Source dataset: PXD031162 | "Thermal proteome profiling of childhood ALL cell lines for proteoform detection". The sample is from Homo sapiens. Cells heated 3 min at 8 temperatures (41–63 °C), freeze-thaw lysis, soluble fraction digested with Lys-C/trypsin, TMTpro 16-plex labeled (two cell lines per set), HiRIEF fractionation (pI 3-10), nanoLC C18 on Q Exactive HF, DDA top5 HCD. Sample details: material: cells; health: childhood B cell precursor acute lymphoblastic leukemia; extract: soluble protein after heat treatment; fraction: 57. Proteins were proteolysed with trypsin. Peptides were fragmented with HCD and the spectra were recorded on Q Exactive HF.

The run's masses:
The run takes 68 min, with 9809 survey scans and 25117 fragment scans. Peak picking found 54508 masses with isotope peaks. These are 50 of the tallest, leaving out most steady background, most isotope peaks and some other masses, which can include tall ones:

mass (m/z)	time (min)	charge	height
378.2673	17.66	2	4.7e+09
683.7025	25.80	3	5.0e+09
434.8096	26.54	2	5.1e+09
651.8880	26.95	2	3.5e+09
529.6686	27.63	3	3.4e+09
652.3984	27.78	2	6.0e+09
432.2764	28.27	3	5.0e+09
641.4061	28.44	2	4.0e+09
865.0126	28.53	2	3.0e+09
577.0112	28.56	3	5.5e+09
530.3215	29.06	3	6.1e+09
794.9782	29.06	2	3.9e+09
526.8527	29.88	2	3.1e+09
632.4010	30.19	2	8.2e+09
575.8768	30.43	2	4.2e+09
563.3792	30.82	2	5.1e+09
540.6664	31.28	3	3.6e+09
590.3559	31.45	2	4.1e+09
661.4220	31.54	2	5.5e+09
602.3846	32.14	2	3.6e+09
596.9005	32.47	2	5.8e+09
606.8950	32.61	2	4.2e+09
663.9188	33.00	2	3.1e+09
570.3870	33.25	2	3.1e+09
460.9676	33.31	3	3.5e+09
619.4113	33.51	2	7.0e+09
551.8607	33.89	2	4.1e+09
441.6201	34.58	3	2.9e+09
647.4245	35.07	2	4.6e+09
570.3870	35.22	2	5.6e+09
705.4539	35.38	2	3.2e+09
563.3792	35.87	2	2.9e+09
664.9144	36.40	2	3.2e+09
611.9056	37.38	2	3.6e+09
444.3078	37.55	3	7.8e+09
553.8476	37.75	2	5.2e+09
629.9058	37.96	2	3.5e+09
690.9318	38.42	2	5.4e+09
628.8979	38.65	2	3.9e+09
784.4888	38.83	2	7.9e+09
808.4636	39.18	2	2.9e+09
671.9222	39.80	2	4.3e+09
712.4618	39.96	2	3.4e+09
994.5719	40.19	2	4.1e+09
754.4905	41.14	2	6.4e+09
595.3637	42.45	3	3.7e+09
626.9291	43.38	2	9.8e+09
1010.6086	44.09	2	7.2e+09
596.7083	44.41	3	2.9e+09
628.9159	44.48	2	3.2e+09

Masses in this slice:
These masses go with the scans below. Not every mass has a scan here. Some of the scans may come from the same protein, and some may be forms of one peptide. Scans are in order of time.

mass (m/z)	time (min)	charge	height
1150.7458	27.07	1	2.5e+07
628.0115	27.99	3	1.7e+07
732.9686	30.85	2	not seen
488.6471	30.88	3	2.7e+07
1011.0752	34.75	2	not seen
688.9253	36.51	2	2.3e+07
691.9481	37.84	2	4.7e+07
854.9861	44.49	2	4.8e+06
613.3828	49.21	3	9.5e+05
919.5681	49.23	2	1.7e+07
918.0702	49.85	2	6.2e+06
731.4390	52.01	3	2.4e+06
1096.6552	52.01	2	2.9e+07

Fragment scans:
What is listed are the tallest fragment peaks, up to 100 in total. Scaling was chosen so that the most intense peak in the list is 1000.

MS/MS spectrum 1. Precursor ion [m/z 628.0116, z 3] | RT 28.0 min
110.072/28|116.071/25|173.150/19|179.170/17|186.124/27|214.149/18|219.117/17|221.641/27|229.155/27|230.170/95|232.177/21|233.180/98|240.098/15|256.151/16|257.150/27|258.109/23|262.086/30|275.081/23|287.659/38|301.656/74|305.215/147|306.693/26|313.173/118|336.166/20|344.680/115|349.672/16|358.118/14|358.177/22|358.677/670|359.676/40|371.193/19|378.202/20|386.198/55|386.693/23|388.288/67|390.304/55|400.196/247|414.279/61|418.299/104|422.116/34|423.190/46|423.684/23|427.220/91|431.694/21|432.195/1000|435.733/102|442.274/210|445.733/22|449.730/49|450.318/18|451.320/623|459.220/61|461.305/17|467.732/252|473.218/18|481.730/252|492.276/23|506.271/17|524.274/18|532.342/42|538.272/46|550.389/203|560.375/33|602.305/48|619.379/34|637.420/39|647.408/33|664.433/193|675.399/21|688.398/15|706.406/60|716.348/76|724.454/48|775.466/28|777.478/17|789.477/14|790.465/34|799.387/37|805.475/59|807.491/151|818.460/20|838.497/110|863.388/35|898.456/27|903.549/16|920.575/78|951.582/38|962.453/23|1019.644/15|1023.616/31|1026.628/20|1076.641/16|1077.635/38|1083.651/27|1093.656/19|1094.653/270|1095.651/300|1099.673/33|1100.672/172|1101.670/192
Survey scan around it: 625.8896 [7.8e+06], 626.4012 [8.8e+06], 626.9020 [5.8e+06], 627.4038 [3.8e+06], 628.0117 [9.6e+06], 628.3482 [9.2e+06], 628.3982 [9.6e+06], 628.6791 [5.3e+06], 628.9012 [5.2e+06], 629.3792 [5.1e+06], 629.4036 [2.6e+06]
Fragment annotation: 451.32 = y1+ +K[TMTpro], 550.39 = y2+ +V, 664.43 = y3+ +N, 807.49 = y4+ +E[Methyl], 920.58 = y5+ +L, 1019.64 = y6+ +V, 442.27 = b1+ +[TMTpro]-H, 221.64 = b1++, 602.31 = b2+ +C[Carbamidomethyl], 301.66 = b2++, 716.35 = b3+ +N, 358.68 = b3++, 863.39 = b4+ +M[Oxidation], 432.20 = b4++, 962.45 = b5+ +V, 481.73 = b5++, 538.27 = b6++ +L, 647.41 = y3-NH3+, 789.48 = y4-H2O+, 790.47 = y4-NH3+, 903.55 = y5-NH3+, 349.67 = b3-H2O++, 799.39 = b4-CH4SO+, 423.19 = b4-H2O++, 423.68 = b4-NH3++, 898.46 = b5-CH4SO+, 473.22 = b5-NH3++, 414.28 = a1+, 229.16 = internal LE[Methyl]-CO, 240.10 = internal E[Methyl]N-H2O, 257.15 = internal LE[Methyl], 258.11 = internal E[Methyl]N, 262.09 = internal NM[Oxidation], 275.08 = internal C[Carbamidomethyl]N, 371.19 = internal LE[Methyl]N, 422.12 = internal C[Carbamidomethyl]NM[Oxidation], 110.07 = imm H, 305.22 = whole tag
Suggested sequence: [TMTpro]-HC[Carbamidomethyl]NM[Oxidation]VLE[Methyl]NVK[TMTpro] (confidence 0.90)

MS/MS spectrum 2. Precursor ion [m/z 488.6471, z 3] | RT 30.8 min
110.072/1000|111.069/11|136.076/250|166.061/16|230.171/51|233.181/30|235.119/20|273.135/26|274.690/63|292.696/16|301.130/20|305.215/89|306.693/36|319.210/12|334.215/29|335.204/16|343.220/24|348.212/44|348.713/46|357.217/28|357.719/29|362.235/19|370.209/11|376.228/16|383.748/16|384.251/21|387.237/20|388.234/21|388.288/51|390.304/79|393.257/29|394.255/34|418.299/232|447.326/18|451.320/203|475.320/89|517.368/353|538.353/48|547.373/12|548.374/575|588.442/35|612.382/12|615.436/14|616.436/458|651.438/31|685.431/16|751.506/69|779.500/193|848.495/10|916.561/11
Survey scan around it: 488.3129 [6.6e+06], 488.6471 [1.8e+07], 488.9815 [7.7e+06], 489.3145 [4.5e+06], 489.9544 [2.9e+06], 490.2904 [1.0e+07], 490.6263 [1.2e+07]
Fragment annotation: 451.32 = y1+ +K[TMTpro], 548.37 = y2+ +P, 274.69 = y2++, 685.43 = y3+ +H, 343.22 = y3++, 848.50 = y4+ +Y, 418.30 = b1+ +[TMTpro]-I, 517.37 = b2+ +V, 616.44 = b3+ +V, 779.50 = b4+ +Y, 916.56 = b5+ +H, 390.30 = a1+, 588.44 = a3+, 751.51 = a4+, 235.12 = internal HP, 273.14 = internal YH-CO, 301.13 = internal YH, 110.07 = imm H, 136.08 = imm Y, 305.22 = whole tag
Suggested sequence: [TMTpro]-IVVYHPK[TMTpro] (confidence 0.99)

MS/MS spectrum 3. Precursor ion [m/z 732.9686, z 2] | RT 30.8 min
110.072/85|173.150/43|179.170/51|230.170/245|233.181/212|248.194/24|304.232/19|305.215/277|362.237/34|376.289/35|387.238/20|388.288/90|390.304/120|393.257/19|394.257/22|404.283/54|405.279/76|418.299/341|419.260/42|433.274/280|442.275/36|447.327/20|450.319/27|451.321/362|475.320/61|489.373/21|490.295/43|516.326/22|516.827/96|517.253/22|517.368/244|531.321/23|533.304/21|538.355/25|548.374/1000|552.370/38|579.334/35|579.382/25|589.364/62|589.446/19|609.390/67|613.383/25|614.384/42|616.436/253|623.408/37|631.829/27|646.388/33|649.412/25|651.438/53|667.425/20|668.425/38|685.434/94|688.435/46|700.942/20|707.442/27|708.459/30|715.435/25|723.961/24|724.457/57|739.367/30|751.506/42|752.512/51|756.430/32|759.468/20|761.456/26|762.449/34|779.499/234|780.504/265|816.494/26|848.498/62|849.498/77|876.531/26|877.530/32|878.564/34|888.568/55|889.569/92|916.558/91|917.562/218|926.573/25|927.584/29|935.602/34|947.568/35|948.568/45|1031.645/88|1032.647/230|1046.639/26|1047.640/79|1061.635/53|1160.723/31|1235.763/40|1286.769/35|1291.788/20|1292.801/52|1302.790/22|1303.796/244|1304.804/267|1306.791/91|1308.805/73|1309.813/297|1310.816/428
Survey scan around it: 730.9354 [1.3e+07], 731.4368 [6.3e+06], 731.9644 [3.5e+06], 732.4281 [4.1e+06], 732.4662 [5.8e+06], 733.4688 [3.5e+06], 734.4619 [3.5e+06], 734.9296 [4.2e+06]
Fragment annotation: 451.32 = y1+ +K[TMTpro], 548.37 = y2+ +P, 685.43 = y3+ +H, 848.50 = y4+ +Y, 947.57 = y5+ +V, 1046.64 = y6+ +V, 418.30 = b1+ +[TMTpro]-I, 517.37 = b2+ +V, 616.44 = b3+ +V, 779.50 = b4+ +Y, 916.56 = b5+ +H, 667.43 = y3-H2O+, 390.30 = a1+, 489.37 = a2+, 751.51 = a4+, 888.57 = a5+, 110.07 = imm H, 305.22 = whole tag, 668.43 = y3-H2O+ M+1, 752.51 = a4+ M+1, 780.50 = b4+ M+1, 849.50 = y4+ M+1, 889.57 = a5+ M+1, 917.56 = b5+ M+1, 948.57 = y5+ M+1, 1047.64 = y6+ M+1
Suggested sequence: [TMTpro]-IVVYHPK[TMTpro] with an M+1 precursor (confidence 0.99)

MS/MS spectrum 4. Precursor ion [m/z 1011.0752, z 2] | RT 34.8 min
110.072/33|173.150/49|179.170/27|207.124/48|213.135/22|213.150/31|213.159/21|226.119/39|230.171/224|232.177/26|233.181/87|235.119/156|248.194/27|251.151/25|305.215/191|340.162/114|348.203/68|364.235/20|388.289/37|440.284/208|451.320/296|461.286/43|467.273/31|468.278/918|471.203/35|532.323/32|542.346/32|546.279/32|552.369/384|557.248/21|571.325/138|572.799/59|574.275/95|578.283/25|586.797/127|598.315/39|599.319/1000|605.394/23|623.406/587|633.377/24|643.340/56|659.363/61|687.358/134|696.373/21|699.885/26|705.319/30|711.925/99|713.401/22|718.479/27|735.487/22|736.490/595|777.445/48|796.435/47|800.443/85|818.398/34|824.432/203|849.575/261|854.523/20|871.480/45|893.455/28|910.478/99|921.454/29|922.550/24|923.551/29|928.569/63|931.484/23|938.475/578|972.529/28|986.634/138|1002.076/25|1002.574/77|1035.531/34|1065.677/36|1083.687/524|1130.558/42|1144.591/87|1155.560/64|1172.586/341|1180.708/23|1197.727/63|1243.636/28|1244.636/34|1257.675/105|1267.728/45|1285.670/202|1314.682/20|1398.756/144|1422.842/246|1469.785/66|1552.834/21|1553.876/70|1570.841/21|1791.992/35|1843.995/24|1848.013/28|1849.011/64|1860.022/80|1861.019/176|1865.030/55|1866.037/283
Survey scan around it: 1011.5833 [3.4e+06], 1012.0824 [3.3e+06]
Fragment annotation: 451.32 = y1+ +K[TMTpro], 552.37 = y2+ +T, 623.41 = y3+ +A, 736.49 = y4+ +I, 849.58 = y5+ +I, 986.63 = y6+ +H, 1083.69 = y7+ +P, 542.35 = y7++, 1197.73 = y8+ +N, 1422.84 = y10+ +PQ, 711.93 = y10++, 1553.88 = y11+ +M, 777.45 = y11++, 468.28 = b1+ +[TMTpro]-Y, 599.32 = b2+ +M, 696.37 = b3+ +P, 824.43 = b4+ +Q, 938.48 = b5+ +N, 1035.53 = b6+ +P, 1172.59 = b7+ +H, 586.80 = b7++, 1285.67 = b8+ +I, 643.34 = b8++, 1398.76 = b9+ +I, 699.89 = b9++, 1469.79 = b10+ +A, 1570.84 = b11+ +T, 605.39 = y3-H2O+, 718.48 = y4-H2O+, 1065.68 = y7-H2O+, 1180.71 = y8-NH3+, 921.45 = b5-NH3+, 1155.56 = b7-NH3+, 578.28 = b7-NH3++, 1552.83 = b11-H2O+, 440.28 = a1+, 571.33 = a2+, 796.44 = a4+, 910.48 = a5+, 1144.59 = a7+, 1257.68 = a8+, 1002.08 = precursor-H2O++, 1002.57 = precursor-NH3++, 207.12 = internal PH-CO, 226.12 = internal PQ, 235.12 = internal PH, 251.15 = internal HI, 340.16 = internal PQN, 348.20 = internal PHI, 364.24 = internal HII, 461.29 = internal PHII, 471.20 = internal MPQN, 532.32 = internal PHIIA, 574.28 = internal PQNPH, 633.38 = internal PHIIAT, 687.36 = internal PQNPHI, 110.07 = imm H, 305.22 = whole tag
Suggested sequence: [TMTpro]-YMPQNPHIIATK[TMTpro] (confidence 0.90)

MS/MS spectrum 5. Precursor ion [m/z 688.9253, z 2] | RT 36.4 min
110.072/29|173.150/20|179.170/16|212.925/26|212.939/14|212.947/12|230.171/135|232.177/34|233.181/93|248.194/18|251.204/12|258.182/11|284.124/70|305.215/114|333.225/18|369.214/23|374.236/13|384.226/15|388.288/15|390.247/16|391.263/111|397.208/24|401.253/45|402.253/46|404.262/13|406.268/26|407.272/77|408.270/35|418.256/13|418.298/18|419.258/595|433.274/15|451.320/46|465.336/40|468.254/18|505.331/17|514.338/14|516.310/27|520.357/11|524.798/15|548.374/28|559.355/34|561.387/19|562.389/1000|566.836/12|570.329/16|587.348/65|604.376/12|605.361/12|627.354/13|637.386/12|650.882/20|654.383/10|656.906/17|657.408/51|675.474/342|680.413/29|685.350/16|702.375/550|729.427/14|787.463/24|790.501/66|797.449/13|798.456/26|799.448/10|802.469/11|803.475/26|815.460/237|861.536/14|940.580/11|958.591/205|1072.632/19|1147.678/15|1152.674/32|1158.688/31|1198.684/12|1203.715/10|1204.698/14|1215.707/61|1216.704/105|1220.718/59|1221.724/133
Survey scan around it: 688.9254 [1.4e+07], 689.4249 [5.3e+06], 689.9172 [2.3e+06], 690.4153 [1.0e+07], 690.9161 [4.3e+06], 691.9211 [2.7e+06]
Fragment annotation: no assignments
Suggested sequence: not identified

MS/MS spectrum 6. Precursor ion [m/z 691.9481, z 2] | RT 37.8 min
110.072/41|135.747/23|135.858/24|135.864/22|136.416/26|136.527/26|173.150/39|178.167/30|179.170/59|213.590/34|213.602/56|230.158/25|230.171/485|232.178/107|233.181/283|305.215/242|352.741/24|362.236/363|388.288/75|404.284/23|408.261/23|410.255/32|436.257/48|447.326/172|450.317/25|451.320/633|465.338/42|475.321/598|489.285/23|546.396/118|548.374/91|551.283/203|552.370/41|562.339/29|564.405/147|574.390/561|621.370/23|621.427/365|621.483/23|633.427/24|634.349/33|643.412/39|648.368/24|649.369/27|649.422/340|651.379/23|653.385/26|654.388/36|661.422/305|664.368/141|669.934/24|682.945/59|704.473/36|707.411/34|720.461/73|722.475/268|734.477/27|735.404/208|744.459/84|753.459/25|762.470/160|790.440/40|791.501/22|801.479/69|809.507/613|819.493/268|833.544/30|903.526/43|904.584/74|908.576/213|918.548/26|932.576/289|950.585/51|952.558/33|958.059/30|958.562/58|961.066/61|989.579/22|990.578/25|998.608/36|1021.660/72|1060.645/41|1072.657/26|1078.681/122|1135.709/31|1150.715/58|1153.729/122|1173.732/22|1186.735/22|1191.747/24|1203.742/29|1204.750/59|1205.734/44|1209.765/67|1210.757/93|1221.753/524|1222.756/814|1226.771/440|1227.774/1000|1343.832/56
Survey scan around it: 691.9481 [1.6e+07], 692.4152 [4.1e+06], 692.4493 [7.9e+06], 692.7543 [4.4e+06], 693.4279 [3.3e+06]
Fragment annotation: 451.32 = y1+ +K[TMTpro], 564.41 = y2+ +L, 621.43 = y3+ +G, 722.48 = y4+ +T, 809.51 = y5+ +S, 908.58 = y6+ +V, 1021.66 = y7+ +L, 362.24 = b1+ +[TMTpro]-G, 475.32 = b2+ +L, 574.39 = b3+ +V, 661.42 = b4+ +S, 762.47 = b5+ +T, 819.49 = b6+ +G, 932.58 = b7+ +L, 791.50 = y5-H2O+, 643.41 = b4-H2O+, 744.46 = b5-H2O+, 801.48 = b6-H2O+, 447.33 = a2+, 546.40 = a3+, 633.43 = a4+, 734.48 = a5+, 904.58 = a7+, 682.95 = precursor-H2O++, 305.22 = whole tag
Suggested sequence: [TMTpro]-GLVSTGLK[TMTpro] (confidence 0.99)

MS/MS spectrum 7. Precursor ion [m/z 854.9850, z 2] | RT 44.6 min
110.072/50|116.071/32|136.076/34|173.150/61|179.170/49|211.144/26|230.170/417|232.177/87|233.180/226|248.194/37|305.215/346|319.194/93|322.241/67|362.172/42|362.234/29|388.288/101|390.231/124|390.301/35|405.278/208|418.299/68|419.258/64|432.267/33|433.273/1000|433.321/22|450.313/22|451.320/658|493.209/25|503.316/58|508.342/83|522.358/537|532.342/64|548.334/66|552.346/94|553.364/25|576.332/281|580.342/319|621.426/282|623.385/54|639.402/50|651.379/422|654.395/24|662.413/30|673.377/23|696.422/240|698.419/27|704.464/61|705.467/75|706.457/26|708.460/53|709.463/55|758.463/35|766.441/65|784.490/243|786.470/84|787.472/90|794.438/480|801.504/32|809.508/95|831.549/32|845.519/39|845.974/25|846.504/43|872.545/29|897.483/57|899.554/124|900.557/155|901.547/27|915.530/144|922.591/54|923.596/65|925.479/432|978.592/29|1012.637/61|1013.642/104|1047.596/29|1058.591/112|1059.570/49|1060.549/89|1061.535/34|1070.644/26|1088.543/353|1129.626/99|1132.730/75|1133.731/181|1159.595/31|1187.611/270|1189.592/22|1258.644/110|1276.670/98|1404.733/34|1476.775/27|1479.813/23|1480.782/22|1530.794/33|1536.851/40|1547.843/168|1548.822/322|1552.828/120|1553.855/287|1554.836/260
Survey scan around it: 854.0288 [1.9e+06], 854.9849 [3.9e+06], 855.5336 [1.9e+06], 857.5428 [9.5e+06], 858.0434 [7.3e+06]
Fragment annotation: 451.32 = y1+ +K[TMTpro], 522.36 = y2+ +A, 621.43 = y3+ +V, 784.49 = y4+ +Y, 915.53 = y5+ +M, 1058.59 = y6+ +E[Methyl], 1129.63 = y7+ +A, 433.27 = b1+ +[TMTpro]-Q, 580.34 = b2+ +F, 651.38 = b3+ +A, 794.44 = b4+ +E[Methyl], 925.48 = b5+ +M, 1088.54 = b6+ +Y, 1187.61 = b7+ +V, 1258.64 = b8+ +A, 405.28 = a1+, 552.35 = a2+, 623.39 = a3+, 766.44 = a4+, 897.48 = a5+, 1060.55 = a6+, 845.97 = precursor-H2O++, 362.17 = internal FAE[Methyl], 493.21 = internal FAE[Methyl]M, 136.08 = imm Y, 305.22 = whole tag
Suggested sequence: [TMTpro]-QFAE[Methyl]MYVAK[TMTpro] (confidence 0.90)

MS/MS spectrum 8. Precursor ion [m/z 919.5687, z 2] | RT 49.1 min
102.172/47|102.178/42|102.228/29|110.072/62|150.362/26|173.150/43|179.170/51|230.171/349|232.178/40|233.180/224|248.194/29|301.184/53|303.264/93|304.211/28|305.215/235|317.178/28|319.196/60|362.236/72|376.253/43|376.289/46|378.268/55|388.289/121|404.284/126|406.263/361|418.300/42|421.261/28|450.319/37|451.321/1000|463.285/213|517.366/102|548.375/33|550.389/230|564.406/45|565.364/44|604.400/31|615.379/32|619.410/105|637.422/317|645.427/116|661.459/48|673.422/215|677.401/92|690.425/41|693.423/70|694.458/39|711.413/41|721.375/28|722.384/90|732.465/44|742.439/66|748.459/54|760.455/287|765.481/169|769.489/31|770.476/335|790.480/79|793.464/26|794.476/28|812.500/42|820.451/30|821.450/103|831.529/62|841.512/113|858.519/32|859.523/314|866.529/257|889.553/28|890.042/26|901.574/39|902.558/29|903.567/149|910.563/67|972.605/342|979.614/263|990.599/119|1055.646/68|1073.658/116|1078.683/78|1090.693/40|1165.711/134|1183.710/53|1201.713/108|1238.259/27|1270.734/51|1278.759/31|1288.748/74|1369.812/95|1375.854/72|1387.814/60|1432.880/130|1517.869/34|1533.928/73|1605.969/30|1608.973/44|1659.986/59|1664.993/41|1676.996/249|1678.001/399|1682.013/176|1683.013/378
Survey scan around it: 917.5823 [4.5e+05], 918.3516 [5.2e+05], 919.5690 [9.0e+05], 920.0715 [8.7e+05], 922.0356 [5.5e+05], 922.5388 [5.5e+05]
Fragment annotation: 451.32 = y1+ +K[TMTpro], 550.39 = y2+ +V, 637.42 = y3+ +S, 765.48 = y4+ +Q, 866.53 = y5+ +T, 979.61 = y6+ +L, 1078.68 = y7+ +V, 1165.71 = y8+ +S, 1375.85 = y10+ +PL, 1432.88 = y11+ +G, 406.26 = b1+ +[TMTpro]-T, 463.29 = b2+ +G, 673.42 = b4+ +PL, 760.46 = b5+ +S, 859.52 = b6+ +V, 972.61 = b7+ +L, 1073.66 = b8+ +T, 1201.71 = b9+ +Q, 1288.75 = b10+ +S, 1387.81 = b11+ +V, 619.41 = y3-H2O+, 748.46 = y4-NH3+, 742.44 = b5-H2O+, 841.51 = b6-H2O+, 1055.65 = b8-H2O+, 1183.71 = b9-H2O+, 1270.73 = b10-H2O+, 1369.81 = b11-H2O+, 378.27 = a1+, 645.43 = a4+, 831.53 = a6+, 910.56 = precursor-H2O++, 305.22 = whole tag
Suggested sequence: [TMTpro]-TGPLSVLTQSVK[TMTpro] (confidence 0.99)

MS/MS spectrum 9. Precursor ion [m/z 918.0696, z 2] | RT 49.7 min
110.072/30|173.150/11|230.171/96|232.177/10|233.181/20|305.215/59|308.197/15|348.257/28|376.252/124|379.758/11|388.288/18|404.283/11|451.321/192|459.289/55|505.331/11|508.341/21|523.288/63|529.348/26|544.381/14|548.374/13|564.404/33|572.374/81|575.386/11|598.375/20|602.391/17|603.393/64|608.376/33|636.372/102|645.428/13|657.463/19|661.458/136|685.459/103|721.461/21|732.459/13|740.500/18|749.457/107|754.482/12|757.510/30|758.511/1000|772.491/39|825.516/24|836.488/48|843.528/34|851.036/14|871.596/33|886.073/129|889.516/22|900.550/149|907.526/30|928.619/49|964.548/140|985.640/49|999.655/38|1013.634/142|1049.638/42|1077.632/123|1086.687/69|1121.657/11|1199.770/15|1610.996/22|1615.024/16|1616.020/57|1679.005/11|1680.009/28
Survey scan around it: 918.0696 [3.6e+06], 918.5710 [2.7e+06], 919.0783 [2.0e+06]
Fragment annotation: 451.32 = y1+ +K[TMTpro], 564.40 = y2+ +L, 661.46 = y3+ +P, 758.51 = y4+ +P, 871.60 = y5+ +L, 928.62 = y6+ +G, 999.66 = y7+ +A, 1086.69 = y8+ +S, 1199.77 = y9+ +I, 376.25 = b1+ +[TMTpro]-A, 523.29 = b2+ +M[Oxidation], 636.37 = b3+ +L, 749.46 = b4+ +I, 836.49 = b5+ +S, 907.53 = b6+ +A, 964.55 = b7+ +G, 1077.63 = b8+ +L, 740.50 = y4-H2O+, 459.29 = b2-CH4SO+, 572.37 = b3-CH4SO+, 685.46 = b4-CH4SO+, 772.49 = b5-CH4SO+, 843.53 = b6-CH4SO+, 889.52 = b6-H2O+, 900.55 = b7-CH4SO+, 1013.63 = b8-CH4SO+, 348.26 = a1+, 608.38 = a3+, 721.46 = a4+, 1049.64 = a8+, 886.07 = precursor-CH4SO++, 308.20 = internal LPP, 305.22 = whole tag
Suggested sequence: [TMTpro]-AM[Oxidation]LISAGLPPLK[TMTpro] (confidence 0.99)

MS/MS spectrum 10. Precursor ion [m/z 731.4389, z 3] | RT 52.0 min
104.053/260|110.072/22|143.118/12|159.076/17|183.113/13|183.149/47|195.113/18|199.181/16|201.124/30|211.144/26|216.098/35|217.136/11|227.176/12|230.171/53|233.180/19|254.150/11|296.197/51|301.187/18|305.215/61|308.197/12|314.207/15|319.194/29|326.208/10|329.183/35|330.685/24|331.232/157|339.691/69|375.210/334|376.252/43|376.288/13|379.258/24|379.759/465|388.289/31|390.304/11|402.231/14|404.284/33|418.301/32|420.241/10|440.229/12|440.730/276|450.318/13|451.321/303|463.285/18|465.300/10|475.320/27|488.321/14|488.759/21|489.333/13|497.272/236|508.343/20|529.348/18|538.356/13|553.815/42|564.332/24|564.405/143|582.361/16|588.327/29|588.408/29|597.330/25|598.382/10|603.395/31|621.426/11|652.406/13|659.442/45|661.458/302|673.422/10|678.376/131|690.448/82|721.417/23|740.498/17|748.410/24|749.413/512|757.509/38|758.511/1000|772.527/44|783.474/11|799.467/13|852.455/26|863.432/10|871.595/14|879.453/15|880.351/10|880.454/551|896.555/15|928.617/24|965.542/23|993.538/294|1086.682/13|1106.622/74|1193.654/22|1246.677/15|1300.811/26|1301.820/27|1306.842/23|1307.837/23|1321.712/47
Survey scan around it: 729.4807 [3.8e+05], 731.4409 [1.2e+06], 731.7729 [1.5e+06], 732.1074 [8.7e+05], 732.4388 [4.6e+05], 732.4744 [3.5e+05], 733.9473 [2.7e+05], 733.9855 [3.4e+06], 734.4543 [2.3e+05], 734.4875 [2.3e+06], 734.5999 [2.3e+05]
Relative to scan 9, the neutral mass is about 357.17 Da heavier. Recurring here: that scan's b1+, y1+, y2+, y3+, y4+, y5+, y6+ and y8+. Shifted by that mass: that scan's b2+ to 880.45 (b6+ here), b3+ to 993.54 (b7+ here), b4+ to 1106.62 (b8+ here), b5+ to 1193.65 (b9+ here), b7+ to 1321.71 (b11+ here).
Fragment annotation: 451.32 = y1+ +K[TMTpro], 564.41 = y2+ +L, 661.46 = y3+ +P, 331.23 = y3++, 758.51 = y4+ +P, 379.76 = y4++, 871.60 = y5+ +L, 928.62 = y6+ +G, 1086.68 = y8+ +SA, 376.25 = b1+ +[TMTpro]-A, 463.29 = b2+ +S, 564.33 = b3+ +T, 678.38 = b4+ +N, 749.41 = b5+ +A, 880.45 = b6+ +M, 993.54 = b7+ +L, 1106.62 = b8+ +I, 1193.65 = b9+ +S, 1321.71 = b11+ +AG, 740.50 = y4-H2O+, 863.43 = b6-NH3+, 1246.68 = b10-H2O+, 721.42 = a5+, 852.46 = a6+, 965.54 = a7+, 159.08 = internal SA, 183.11 = internal IS-H2O, 183.15 = internal LP-CO, 195.11 = internal PP, 199.18 = internal LI-CO, 201.12 = internal IS, 211.14 = internal LP, 216.10 = internal TN, 227.18 = internal LI, 296.20 = internal LIS-H2O, 308.20 = internal LPP, 314.21 = internal LIS, 329.18 = internal ISAG, 104.05 = imm M, 305.22 = whole tag
Suggested sequence: [TMTpro]-ASTNAMLISAGLPPLK[TMTpro] (confidence 0.99)

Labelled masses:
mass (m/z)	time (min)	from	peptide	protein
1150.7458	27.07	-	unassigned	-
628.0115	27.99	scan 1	[TMTpro]-HC[Carbamidomethyl]NM[Oxidation]VLE[Methyl]NVK[TMTpro]	SNRPD2
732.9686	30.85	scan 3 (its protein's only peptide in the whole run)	[TMTpro]-IVVYHPK[TMTpro] with an M+1 precursor	DENND10 (or a close relative) (rests on one peptide)
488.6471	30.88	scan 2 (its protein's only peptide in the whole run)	[TMTpro]-IVVYHPK[TMTpro]	DENND10 (or a close relative) (rests on one peptide)
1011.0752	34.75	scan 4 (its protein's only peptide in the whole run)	[TMTpro]-YMPQNPHIIATK[TMTpro]	RBBP7 (rests on one peptide)
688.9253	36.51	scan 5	unassigned	-
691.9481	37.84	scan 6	[TMTpro]-GLVSTGLK[TMTpro]	EEF2
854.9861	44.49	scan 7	[TMTpro]-QFAE[Methyl]MYVAK[TMTpro]	EEF2
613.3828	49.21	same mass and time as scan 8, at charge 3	[TMTpro]-TGPLSVLTQSVK[TMTpro]	SNRPD2
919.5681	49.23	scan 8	[TMTpro]-TGPLSVLTQSVK[TMTpro]	SNRPD2
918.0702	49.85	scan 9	[TMTpro]-AM[Oxidation]LISAGLPPLK[TMTpro]	DHX15
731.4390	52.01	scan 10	[TMTpro]-ASTNAMLISAGLPPLK[TMTpro]	DHX15
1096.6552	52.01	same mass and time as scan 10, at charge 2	[TMTpro]-ASTNAMLISAGLPPLK[TMTpro]	DHX15

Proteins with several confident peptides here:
- Scans 1 and 8: 2 peptides of Small nuclear ribonucleoprotein Sm D2 (SNRPD2, P62316). These scans cover residues 26-37 and 62-71 of its 118 residues.
- Scans 6 and 7: 2 peptides of Elongation factor 2 (EEF2, P13639). These scans cover residues 227-235 and 419-426 of its 858 residues.
- Scans 9 and 10: 2 peptides of ATP-dependent RNA helicase DHX15 (DHX15, O43143). These scans cover residues 63-78 of its 795 residues.